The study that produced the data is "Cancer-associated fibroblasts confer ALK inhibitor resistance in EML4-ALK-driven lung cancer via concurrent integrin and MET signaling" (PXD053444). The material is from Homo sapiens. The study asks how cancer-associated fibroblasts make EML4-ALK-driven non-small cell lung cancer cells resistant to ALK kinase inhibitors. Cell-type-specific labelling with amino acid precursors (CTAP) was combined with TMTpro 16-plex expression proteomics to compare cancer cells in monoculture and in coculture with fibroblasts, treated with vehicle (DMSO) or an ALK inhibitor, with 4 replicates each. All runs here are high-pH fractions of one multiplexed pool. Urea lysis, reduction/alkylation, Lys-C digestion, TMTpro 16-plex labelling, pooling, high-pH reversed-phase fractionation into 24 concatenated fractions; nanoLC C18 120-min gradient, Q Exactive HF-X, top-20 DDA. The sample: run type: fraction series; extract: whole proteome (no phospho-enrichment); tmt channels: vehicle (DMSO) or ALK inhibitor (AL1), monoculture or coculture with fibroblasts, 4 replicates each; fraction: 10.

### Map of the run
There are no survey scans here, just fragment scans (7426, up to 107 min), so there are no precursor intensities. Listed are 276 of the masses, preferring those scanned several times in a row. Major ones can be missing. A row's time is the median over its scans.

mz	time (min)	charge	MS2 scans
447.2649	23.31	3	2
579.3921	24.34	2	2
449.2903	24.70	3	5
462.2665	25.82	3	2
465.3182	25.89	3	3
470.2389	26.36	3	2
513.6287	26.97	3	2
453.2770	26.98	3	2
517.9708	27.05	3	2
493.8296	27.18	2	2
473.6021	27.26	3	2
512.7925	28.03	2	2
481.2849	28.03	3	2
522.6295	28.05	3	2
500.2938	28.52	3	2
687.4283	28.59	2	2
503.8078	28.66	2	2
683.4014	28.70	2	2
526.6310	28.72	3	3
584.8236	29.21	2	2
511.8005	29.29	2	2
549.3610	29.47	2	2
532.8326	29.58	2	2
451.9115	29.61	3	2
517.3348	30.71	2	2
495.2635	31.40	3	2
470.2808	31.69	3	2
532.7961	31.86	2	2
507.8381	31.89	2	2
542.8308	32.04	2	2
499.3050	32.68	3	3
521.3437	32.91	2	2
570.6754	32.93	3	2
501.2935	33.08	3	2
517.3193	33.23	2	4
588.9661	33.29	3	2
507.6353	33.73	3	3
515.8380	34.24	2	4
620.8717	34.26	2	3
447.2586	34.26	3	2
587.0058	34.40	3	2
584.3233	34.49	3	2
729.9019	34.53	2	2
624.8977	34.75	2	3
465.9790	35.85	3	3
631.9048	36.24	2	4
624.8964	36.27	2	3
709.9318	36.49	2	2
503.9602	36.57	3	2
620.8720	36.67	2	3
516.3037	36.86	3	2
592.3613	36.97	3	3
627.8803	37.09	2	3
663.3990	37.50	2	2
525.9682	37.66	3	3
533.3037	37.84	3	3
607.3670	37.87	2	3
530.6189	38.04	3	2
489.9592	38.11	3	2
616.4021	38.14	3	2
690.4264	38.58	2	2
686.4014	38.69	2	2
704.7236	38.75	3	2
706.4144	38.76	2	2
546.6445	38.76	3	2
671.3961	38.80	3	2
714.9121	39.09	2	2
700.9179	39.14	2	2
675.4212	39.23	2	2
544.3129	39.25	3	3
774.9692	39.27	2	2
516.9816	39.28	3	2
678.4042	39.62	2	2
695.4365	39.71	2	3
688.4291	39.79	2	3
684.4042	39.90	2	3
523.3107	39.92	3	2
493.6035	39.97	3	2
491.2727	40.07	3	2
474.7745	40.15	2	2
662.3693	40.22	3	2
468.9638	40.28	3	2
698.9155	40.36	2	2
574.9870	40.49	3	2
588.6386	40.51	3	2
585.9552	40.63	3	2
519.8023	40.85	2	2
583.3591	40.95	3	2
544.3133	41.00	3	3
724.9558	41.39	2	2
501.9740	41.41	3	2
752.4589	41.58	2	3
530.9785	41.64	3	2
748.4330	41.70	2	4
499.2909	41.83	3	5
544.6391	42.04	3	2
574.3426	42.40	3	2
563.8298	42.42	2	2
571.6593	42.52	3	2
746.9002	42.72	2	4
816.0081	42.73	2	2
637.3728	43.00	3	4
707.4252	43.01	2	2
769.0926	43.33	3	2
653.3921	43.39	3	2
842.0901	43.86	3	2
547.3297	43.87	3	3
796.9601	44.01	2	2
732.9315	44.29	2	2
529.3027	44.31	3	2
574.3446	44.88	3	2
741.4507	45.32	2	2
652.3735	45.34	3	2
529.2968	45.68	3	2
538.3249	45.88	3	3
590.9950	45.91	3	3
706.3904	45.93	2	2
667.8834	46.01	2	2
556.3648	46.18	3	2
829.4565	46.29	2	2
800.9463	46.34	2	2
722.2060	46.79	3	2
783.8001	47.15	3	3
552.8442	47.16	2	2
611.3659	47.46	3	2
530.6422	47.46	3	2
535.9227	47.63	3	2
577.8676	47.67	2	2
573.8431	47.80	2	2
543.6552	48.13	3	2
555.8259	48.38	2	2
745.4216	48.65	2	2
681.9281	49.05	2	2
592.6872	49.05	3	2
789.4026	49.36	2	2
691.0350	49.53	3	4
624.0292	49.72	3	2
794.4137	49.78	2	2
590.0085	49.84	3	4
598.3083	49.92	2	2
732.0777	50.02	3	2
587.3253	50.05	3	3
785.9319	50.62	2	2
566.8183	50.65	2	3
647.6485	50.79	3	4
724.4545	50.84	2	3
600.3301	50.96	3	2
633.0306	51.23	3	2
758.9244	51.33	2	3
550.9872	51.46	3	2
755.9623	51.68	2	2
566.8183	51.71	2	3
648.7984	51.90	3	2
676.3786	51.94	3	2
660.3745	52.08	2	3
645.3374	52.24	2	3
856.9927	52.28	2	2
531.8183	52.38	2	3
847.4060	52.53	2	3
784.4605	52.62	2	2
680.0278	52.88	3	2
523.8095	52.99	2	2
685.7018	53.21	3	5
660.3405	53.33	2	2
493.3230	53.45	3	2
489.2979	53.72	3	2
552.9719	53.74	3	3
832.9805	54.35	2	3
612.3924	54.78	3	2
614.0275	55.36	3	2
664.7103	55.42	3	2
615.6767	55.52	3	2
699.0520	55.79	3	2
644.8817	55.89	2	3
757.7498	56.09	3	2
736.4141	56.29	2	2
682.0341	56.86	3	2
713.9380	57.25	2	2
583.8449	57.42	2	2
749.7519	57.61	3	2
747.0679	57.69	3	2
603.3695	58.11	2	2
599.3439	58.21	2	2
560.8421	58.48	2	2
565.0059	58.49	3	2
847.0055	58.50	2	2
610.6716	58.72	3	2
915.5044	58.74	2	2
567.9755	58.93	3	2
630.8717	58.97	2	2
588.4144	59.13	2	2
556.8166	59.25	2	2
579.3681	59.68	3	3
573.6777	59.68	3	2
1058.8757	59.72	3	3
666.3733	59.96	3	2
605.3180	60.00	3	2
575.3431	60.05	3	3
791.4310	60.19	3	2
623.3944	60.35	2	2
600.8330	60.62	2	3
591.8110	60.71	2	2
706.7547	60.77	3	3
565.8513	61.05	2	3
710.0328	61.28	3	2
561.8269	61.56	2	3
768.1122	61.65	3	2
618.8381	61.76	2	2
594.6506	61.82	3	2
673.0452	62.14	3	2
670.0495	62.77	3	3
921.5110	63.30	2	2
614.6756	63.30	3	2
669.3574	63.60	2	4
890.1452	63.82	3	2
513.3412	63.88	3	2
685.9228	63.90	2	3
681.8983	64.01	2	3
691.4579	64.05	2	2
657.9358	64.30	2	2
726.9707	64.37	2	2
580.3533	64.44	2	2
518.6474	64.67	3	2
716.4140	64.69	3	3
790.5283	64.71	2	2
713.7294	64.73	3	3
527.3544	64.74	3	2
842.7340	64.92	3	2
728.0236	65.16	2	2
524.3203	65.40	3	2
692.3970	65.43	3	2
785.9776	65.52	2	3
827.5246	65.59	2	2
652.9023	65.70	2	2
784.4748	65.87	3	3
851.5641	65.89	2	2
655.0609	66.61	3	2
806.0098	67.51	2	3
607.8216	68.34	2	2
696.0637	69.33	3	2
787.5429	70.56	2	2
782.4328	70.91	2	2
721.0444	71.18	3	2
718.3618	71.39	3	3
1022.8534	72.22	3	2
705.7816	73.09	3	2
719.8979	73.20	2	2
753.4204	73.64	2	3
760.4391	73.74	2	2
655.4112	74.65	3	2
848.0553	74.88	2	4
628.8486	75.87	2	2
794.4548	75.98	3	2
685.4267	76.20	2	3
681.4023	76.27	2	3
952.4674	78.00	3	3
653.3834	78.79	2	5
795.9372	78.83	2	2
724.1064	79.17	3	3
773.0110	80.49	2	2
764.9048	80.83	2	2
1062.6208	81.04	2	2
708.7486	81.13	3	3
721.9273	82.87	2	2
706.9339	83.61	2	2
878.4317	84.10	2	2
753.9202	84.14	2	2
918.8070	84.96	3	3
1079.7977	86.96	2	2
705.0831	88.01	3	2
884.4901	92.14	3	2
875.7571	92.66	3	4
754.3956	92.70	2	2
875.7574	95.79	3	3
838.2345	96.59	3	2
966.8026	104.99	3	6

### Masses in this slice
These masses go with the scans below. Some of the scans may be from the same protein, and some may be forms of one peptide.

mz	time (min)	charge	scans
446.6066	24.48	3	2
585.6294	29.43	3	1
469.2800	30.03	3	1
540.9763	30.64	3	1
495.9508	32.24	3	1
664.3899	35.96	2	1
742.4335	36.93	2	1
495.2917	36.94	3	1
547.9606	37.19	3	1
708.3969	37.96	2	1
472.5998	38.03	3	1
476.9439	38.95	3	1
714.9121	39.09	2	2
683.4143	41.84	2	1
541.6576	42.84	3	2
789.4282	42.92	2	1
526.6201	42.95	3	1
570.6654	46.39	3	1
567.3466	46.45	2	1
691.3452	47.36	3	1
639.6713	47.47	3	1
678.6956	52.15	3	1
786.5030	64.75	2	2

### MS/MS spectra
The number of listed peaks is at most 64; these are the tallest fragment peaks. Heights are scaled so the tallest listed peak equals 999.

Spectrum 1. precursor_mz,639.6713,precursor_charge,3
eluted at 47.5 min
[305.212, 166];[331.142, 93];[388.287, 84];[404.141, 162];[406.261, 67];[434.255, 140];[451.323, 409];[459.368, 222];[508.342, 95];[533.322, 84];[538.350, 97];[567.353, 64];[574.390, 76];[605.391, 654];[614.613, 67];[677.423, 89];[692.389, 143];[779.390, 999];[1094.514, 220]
Hits:
1) [+304.2071]-EVMDWEERSK[+304.2071] | 99%
Source protein: Mitogen-activated protein kinase 9 (MAPK9, P45984)
Assignments:
* 779.390 = b4
* 451.323 = y1
* 1094.514 = b6
* 305.212 = whole tag
* 434.255 = b1
* 538.350 = y2
* 677.423 = y3-NH3
* 533.322 = b2
* 406.261 = a1

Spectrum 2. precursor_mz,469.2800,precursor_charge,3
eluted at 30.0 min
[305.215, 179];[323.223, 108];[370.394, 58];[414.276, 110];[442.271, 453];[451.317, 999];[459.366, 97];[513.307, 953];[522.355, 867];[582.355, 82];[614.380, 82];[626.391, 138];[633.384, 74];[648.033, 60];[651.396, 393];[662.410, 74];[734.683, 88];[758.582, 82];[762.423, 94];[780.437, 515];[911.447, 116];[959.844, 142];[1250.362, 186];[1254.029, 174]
Hits:
1) [+304.2071]-HAIEEAK[+304.2071] | 99%
Source protein: Cyclin-L2 (CCNL2, Q96S94)
Assignments:
* 451.317 = y1
* 513.307 = b2
* 522.355 = y2
* 780.437 = y4
* 442.271 = b1
* 651.396 = y3
* 305.215 = whole tag
* 626.391 = b3
* 414.276 = a1
* 762.423 = y4-H2O
* 633.384 = y3-H2O

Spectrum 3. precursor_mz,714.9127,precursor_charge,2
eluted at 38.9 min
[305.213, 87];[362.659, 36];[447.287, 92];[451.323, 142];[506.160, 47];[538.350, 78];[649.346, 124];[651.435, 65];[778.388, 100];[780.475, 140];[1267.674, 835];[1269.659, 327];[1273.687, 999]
Hits:
1) [+304.2071]-AASDELSK[+304.2071] | 99%
Source protein: Vinculin (VCL, P18206)
Assignments:
* 451.323 = y1
* 780.475 = y4
* 649.346 = b4
* 778.388 = b5
* 447.287 = b2
* 305.213 = whole tag
* 538.350 = y2
* 651.435 = y3

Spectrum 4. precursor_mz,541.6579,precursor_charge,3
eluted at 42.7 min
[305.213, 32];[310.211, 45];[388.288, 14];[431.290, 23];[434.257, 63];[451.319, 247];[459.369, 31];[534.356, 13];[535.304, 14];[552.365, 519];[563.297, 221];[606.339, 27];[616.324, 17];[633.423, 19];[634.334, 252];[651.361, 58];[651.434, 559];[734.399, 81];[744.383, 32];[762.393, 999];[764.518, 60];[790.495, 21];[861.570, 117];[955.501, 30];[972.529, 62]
Hits:
1) [+304.2071]-EEAQPIVTK[+304.2071] | 99%
Source protein: Heterogeneous nuclear ribonucleoprotein U-like protein 2 (HNRNPUL2, Q1KMD3)
Assignments:
* 762.393 = b4
* 651.434 = y3
* 552.365 = y2
* 634.334 = b3
* 451.319 = y1
* 563.297 = b2
* 861.570 = y5
* 734.399 = a4
* 434.257 = b1
* 972.529 = b6
* 764.518 = y4
* 310.211 = int(PIV)
* 744.383 = b4-H2O
* 305.213 = whole tag
* 955.501 = b6-NH3
* 606.339 = a3
* 431.290 = y5++
* 633.423 = y3-H2O
* 616.324 = b3-H2O
* 535.304 = a2
* 534.356 = y2-H2O

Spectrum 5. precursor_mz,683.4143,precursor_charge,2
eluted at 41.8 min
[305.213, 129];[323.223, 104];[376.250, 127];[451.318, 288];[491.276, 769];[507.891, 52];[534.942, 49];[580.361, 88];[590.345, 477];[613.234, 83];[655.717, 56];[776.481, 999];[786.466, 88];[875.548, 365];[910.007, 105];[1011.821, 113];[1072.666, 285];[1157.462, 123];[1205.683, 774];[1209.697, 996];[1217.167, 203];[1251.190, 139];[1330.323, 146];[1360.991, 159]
Hits:
1) [+304.2071]-ADVPVEK[+304.2071] | 95%
Source protein: Calmodulin-regulated spectrin-associated protein 2 (CAMSAP2, Q08AD1)
Assignments:
* 776.481 = y4
* 491.276 = b2
* 590.345 = b3
* 875.548 = y5
* 451.318 = y1
* 305.213 = whole tag
* 376.250 = b1
* 786.466 = b5
* 580.361 = y2

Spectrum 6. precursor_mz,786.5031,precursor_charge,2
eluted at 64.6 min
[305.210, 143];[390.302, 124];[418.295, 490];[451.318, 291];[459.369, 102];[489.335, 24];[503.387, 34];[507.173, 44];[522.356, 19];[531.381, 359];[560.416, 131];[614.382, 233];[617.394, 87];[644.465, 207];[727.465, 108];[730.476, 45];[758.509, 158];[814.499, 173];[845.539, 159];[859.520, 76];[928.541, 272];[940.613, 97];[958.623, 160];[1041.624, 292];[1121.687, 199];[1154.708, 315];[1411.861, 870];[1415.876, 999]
Hits:
1) [+304.2071]-LIINSLYK[+304.2071] | 99%
Source protein: Endoplasmin (HSP90B1, P14625)
Assignments:
* 418.295 = b1
* 531.381 = b2
* 1154.708 = y7
* 1041.624 = y6
* 451.318 = y1
* 928.541 = y5
* 614.382 = y2
* 644.465 = b3
* 1121.687 = b7
* 814.499 = y4
* 958.623 = b6
* 845.539 = b5
* 758.509 = b4
* 390.302 = a1
* 727.465 = y3
* 940.613 = b6-H2O
* 503.387 = a2

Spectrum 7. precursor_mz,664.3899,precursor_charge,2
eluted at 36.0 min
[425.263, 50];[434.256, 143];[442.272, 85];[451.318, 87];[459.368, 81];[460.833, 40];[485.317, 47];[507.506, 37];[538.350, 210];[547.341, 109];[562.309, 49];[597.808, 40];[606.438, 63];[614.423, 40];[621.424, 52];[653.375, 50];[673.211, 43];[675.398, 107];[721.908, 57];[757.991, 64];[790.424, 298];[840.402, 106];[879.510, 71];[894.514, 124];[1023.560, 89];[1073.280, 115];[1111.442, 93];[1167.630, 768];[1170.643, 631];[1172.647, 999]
Hits:
1) [+304.2071]-EALGDSK[+304.2071] | 65%
Source protein: Protein virilizer homolog (VIRMA, Q69YN4), if the peptide is right
Assignments:
* 790.424 = b5
* 538.350 = y2
* 434.256 = b1
* 894.514 = y6
* 675.398 = b4
* 451.318 = y1
* 653.375 = y3

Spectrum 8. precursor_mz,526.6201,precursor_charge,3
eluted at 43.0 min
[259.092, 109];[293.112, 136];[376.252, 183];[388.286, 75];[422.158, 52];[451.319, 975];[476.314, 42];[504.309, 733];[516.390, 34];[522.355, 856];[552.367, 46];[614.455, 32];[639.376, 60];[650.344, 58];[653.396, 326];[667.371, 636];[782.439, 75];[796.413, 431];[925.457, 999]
Hits:
1) [+304.2071]-AQYEEMAK[+304.2071] | 99%
Source protein: Keratin, type II cytoskeletal 7 (KRT7, P08729) (or a close relative)
Assignments:
* 925.457 = b5
* 451.319 = y1
* 522.355 = y2
* 504.309 = b2
* 667.371 = b3
* 796.413 = b4
* 653.396 = y3
* 376.252 = b1
* 293.112 = int(YE)
* 259.092 = int(EE)
* 782.439 = y4
* 639.376 = a3
* 650.344 = b3-NH3
* 476.314 = a2

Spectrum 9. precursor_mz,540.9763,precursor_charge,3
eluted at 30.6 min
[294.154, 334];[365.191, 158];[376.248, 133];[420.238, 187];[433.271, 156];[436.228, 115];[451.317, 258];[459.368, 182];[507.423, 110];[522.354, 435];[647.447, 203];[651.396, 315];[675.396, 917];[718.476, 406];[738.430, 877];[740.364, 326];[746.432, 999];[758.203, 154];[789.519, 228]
Hits:
1) [+304.2071]-AGIEAHSEAK[+304.2071] | 99%
Source protein: Calcium uniporter regulatory subunit MCUb, mitochondrial (MCUB, Q9NWR8)
Assignments:
* 746.432 = b5
* 675.396 = b4
* 738.430 = y4
* 522.354 = y2
* 651.396 = y3
* 451.317 = y1
* 433.271 = b2
* 376.248 = b1

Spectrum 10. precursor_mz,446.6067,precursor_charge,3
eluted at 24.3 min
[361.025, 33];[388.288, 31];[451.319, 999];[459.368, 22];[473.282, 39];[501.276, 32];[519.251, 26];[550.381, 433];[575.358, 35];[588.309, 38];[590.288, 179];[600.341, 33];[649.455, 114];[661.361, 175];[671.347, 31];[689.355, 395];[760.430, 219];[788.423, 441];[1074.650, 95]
Hits:
1) TSSSRAVVVK[+304.2071] | 99%
Source protein: Keratin, type II cytoskeletal 8 (KRT8, P05787) (or a close relative)
Assignments:
* 451.319 = y1
* 788.423 = b8
* 550.381 = y2
* 689.355 = b7
* 760.430 = a8
* 590.288 = b6
* 661.361 = a7
* 649.455 = y3
* 671.347 = b7-H2O
* 519.251 = b5

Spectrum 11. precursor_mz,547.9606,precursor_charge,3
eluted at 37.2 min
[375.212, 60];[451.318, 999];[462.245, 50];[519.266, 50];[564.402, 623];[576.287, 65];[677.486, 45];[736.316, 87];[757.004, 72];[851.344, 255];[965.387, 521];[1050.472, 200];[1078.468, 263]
Hits:
1) RFASGGC[+57.0215]DNLIK[+304.2071] | 99%
Source protein: Protein SEC13 homolog (SEC13, P55735)
Assignments:
* 451.318 = y1
* 564.402 = y2
* 965.387 = b9
* 1078.468 = b10
* 851.344 = b8
* 1050.472 = a10
* 736.316 = b7
* 576.287 = b6
* 375.212 = b3
* 519.266 = b5
* 462.245 = b4
* 677.486 = y3

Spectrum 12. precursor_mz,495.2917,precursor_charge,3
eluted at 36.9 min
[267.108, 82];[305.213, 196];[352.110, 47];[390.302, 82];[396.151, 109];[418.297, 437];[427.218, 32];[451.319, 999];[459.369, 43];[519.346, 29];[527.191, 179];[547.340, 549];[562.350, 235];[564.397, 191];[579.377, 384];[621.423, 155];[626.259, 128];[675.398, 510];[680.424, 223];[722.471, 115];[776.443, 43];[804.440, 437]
Hits:
1) [+304.2071]-IEQETQK[+304.2071] | 99%
Source protein: Rho-associated protein kinase 2 (ROCK2, O75116)
Assignments:
* 451.319 = y1
* 547.340 = b2
* 675.398 = b3
* 418.297 = b1
* 804.440 = b4
* 579.377 = y2
* 562.350 = y2-NH3
* 680.424 = y3
* 305.213 = whole tag
* 390.302 = a1
* 776.443 = a4
* 519.346 = a2

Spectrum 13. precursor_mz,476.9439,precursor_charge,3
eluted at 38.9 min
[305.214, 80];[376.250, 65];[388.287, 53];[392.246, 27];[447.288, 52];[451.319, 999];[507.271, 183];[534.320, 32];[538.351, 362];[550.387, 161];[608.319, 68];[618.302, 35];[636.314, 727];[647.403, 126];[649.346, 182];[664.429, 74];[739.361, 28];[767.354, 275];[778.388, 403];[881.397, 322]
Same neutral mass as scan 3, at another charge and at about the same time. Recurring here: that scan's b2, b4, b5, y1 and y2.
Hits:
1) [+304.2071]-AASDELSK[+304.2071] | 99%
Source protein: Vinculin (VCL, P18206)
Assignments:
* 451.319 = y1
* 778.388 = b5
* 538.351 = y2
* 649.346 = b4
* 305.214 = whole tag
* 376.250 = b1
* 447.288 = b2
* 534.320 = b3

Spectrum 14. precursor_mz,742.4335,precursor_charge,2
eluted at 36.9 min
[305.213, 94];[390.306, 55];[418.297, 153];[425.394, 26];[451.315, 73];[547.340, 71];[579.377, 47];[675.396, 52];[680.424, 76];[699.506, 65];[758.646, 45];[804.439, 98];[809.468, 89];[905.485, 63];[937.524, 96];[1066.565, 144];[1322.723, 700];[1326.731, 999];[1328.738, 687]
Same neutral mass as scan 12, at another charge and at about the same time. Shared peaks include that scan's b1, b2, b3, b4, y1, y2 and y3.
Hits:
1) [+304.2071]-IEQETQK[+304.2071] | 99%
Source protein: Rho-associated protein kinase 2 (ROCK2, O75116)
Assignments:
* 418.297 = b1
* 1066.565 = y6
* 804.439 = b4
* 937.524 = y5
* 305.213 = whole tag
* 809.468 = y4
* 680.424 = y3
* 451.315 = y1
* 547.340 = b2
* 905.485 = b5
* 390.306 = a1
* 675.396 = b3
* 579.377 = y2

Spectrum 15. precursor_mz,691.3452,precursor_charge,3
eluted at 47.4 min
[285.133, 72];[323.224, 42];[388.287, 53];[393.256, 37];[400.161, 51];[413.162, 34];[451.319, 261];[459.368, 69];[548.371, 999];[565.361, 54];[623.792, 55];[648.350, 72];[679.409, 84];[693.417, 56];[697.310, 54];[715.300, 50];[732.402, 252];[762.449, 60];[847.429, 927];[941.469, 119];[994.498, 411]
Hits:
1) RVFITDDFHDM[+15.9949]MPK[+304.2071] | 98%
Source protein: Endoplasmin (HSP90B1, P14625)
Assignments:
* 548.371 = y2
* 847.429 = b7
* 994.498 = b8
* 451.319 = y1
* 732.402 = b6
* 941.469 = y5
* 679.409 = y3
* 285.133 = int(FH)
* 762.449 = y4-CH4SO
* 623.792 = b10++
* 697.310 = b11++
* 400.161 = int(DFH)

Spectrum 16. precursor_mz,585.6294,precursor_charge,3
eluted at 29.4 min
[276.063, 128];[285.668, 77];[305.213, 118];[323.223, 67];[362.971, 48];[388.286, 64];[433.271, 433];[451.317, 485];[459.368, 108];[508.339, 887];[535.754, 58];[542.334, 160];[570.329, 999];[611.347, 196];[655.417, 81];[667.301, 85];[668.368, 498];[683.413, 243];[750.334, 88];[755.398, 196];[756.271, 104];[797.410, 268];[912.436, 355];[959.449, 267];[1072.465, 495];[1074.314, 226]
Hits:
1) [+304.2071]-QHIC[+57.0215]DEC[+57.0215]GK[+304.2071] | 99%
Source protein: Zinc finger protein 24 (ZNF24, P17028)
Assignments:
* 570.329 = b2
* 508.339 = y2
* 668.368 = y3
* 1072.465 = y6
* 451.317 = y1
* 433.271 = b1
* 912.436 = y5
* 797.410 = y4
* 683.413 = b3
* 542.334 = a2
* 276.063 = int(C[+57.0215]D)
* 305.213 = whole tag
* 655.417 = a3
* 285.668 = b2++

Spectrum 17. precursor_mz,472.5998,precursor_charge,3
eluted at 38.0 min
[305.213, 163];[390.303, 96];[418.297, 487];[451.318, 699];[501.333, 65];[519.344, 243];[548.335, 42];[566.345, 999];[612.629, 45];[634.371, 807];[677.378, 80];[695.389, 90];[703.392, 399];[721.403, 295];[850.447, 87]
Hits:
1) [+304.2071]-ITDSEDK[+304.2071] | 99%
Source protein: Basigin (BSG, P35613)
Assignments:
* 566.345 = y2
* 634.371 = b3
* 451.318 = y1
* 418.297 = b1
* 703.392 = b4-H2O
* 721.403 = b4
* 519.344 = b2
* 305.213 = whole tag
* 390.303 = a1
* 695.389 = y3
* 850.447 = b5
* 677.378 = y3-H2O
* 501.333 = b2-H2O
* 548.335 = y2-H2O

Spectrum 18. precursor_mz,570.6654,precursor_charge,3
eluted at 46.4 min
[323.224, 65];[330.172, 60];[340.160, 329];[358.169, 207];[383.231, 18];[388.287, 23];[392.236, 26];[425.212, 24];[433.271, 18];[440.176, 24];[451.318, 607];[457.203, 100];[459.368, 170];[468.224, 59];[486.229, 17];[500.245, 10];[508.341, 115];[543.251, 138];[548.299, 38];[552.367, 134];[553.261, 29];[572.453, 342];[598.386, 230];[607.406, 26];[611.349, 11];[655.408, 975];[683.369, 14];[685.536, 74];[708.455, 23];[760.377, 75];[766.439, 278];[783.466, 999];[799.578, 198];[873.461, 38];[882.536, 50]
Hits:
1) [+304.2071]-GGEPDLQTVGK[+304.2071] isolated at M+1 | 99%
Source protein: Nucleolar GTP-binding protein 2 (GNL2, Q13823)
Assignments:
* 451.318 = y1
* 508.341 = y2
* 760.377 = b5
* 873.461 = b6
* 548.299 = b3
* 607.406 = y3
* 708.455 = y4

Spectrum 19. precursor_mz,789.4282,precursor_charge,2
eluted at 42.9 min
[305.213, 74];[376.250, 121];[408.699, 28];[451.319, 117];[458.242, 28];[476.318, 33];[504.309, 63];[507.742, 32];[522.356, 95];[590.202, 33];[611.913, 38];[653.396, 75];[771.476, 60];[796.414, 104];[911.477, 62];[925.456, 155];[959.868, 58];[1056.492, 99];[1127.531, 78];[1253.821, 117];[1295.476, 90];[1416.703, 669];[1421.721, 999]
Same neutral mass as scan 8, in a different charge state and at about the same time. The peaks in common include scan 8's b1, b2, b4, b5, y1, y2 and y3.
Hits:
1) [+304.2071]-AQYEEMAK[+304.2071] | 99%
Source protein: Keratin, type II cytoskeletal 7 (KRT7, P08729) (or a close relative)
Assignments:
* 925.456 = b5
* 376.250 = b1
* 451.319 = y1
* 796.414 = b4
* 1056.492 = b6
* 522.356 = y2
* 1127.531 = b7
* 653.396 = y3
* 305.213 = whole tag
* 504.309 = b2
* 911.477 = y5
* 476.318 = a2

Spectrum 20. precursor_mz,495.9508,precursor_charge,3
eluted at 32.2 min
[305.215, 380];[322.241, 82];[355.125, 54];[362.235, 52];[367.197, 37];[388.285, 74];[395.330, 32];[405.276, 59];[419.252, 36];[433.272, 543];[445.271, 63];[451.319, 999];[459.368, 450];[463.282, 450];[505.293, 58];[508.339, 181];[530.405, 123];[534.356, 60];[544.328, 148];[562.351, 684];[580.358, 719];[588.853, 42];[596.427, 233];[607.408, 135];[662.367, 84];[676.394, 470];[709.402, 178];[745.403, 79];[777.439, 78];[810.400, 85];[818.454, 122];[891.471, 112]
Hits:
1) [+304.2071]-GTVNTEEK[+304.2071] | 99%
Source protein: RNA-binding protein 25 (RBM25, P49756)
Assignments:
* 451.319 = y1
* 580.358 = y2
* 562.351 = b3
* 676.394 = b4
* 463.282 = b2
* 305.215 = whole tag
* 709.402 = y3
* 777.439 = b5
* 445.271 = b2-H2O
* 534.356 = a3
* 362.235 = b1

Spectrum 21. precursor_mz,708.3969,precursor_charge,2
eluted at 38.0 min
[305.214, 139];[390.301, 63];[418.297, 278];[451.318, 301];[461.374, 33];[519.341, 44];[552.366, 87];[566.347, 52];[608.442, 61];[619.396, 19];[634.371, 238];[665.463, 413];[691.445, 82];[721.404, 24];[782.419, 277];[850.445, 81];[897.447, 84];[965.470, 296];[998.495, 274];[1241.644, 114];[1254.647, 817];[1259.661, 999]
The same neutral mass as scan 17, in a different charge state and at about the same time. Recurring here: that scan's b1, b2, b3, b4, b5, y1 and y2.
Hits:
1) [+304.2071]-ITDSEDK[+304.2071] | 99%
Source protein: Basigin (BSG, P35613)
Assignments:
* 451.318 = y1
* 965.470 = b6
* 418.297 = b1
* 782.419 = y4
* 998.495 = y6
* 634.371 = b3
* 305.214 = whole tag
* 897.447 = y5
* 850.445 = b5
* 390.301 = a1
* 566.347 = y2
* 519.341 = b2
* 721.404 = b4

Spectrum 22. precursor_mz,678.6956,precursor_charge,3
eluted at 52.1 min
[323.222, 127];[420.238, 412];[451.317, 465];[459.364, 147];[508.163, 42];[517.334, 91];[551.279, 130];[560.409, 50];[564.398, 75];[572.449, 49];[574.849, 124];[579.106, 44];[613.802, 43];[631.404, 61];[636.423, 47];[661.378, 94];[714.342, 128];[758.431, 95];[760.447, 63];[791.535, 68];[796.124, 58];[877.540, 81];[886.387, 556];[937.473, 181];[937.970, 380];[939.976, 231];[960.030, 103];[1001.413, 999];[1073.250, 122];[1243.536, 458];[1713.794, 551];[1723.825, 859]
Hits:
1) [+304.2071]-DMYGDDLEARIK[+304.2071] | 99%
Source protein: SNW domain-containing protein 1 (SNW1, Q13573)
Assignments:
* 1001.413 = b6
* 886.387 = b5
* 451.317 = y1
* 1243.536 = b8
* 420.238 = b1
* 551.279 = b2
* 714.342 = b3
* 574.849 = y7++
* 517.334 = y6++
* 564.398 = y2
* 791.535 = y4

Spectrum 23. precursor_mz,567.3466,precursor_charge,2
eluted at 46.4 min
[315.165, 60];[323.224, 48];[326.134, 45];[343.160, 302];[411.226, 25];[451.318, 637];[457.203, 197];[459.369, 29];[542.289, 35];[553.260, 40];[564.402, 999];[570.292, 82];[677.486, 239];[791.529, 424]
Hits:
1) [+42.0106]-MSVPLLK[+304.2071] | 95%
Source protein: Noelin (OLFM1, Q99784)
Assignments:
* 564.402 = y2
* 451.318 = y1
* 677.486 = y3
* 570.292 = b5

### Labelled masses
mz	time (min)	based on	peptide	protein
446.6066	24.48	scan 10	TSSSRAVVVK[+304.2071]	KRT8 (or a close relative)
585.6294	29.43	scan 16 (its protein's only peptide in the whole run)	[+304.2071]-QHIC[+57.0215]DEC[+57.0215]GK[+304.2071]	ZNF24 (rests on one peptide)
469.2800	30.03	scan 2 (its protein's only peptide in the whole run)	[+304.2071]-HAIEEAK[+304.2071]	CCNL2 (rests on one peptide)
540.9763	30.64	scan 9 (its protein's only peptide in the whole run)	[+304.2071]-AGIEAHSEAK[+304.2071]	MCUB (rests on one peptide)
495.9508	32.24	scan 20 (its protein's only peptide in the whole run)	[+304.2071]-GTVNTEEK[+304.2071]	RBM25 (rests on one peptide)
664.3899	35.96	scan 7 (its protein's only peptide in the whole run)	[+304.2071]-EALGDSK[+304.2071] (uncertain)	VIRMA, if the peptide is right (rests on one peptide)
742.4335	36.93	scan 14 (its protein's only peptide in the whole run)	[+304.2071]-IEQETQK[+304.2071]	ROCK2 (rests on one peptide)
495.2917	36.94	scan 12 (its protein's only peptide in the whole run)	[+304.2071]-IEQETQK[+304.2071]	ROCK2 (rests on one peptide)
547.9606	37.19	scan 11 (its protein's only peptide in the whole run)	RFASGGC[+57.0215]DNLIK[+304.2071]	SEC13 (rests on one peptide)
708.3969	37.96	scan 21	[+304.2071]-ITDSEDK[+304.2071]	BSG
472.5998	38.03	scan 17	[+304.2071]-ITDSEDK[+304.2071]	BSG
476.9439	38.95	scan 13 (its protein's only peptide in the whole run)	[+304.2071]-AASDELSK[+304.2071]	VCL (rests on one peptide)
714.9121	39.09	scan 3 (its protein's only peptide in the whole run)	[+304.2071]-AASDELSK[+304.2071]	VCL (rests on one peptide)
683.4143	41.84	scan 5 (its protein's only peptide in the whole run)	[+304.2071]-ADVPVEK[+304.2071]	CAMSAP2 (rests on one peptide)
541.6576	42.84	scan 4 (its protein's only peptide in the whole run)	[+304.2071]-EEAQPIVTK[+304.2071]	HNRNPUL2 (rests on one peptide)
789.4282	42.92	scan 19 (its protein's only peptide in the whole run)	[+304.2071]-AQYEEMAK[+304.2071]	KRT7 (or a close relative) (rests on one peptide)
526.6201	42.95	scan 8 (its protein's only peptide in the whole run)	[+304.2071]-AQYEEMAK[+304.2071]	KRT7 (or a close relative) (rests on one peptide)
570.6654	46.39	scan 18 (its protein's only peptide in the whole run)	[+304.2071]-GGEPDLQTVGK[+304.2071] isolated at M+1	GNL2 (rests on one peptide)
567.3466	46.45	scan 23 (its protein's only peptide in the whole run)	[+42.0106]-MSVPLLK[+304.2071]	OLFM1 (rests on one peptide)
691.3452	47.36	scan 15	RVFITDDFHDM[+15.9949]MPK[+304.2071]	HSP90B1
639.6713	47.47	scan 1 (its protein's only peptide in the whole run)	[+304.2071]-EVMDWEERSK[+304.2071]	MAPK9 (rests on one peptide)
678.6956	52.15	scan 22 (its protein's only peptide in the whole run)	[+304.2071]-DMYGDDLEARIK[+304.2071]	SNW1 (rests on one peptide)
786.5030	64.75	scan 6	[+304.2071]-LIINSLYK[+304.2071]	HSP90B1

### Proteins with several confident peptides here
- Scans 6 and 15: 2 peptides of Endoplasmin (HSP90B1, P14625). These scans cover residues 88-95 and 415-428 of its 803 residues.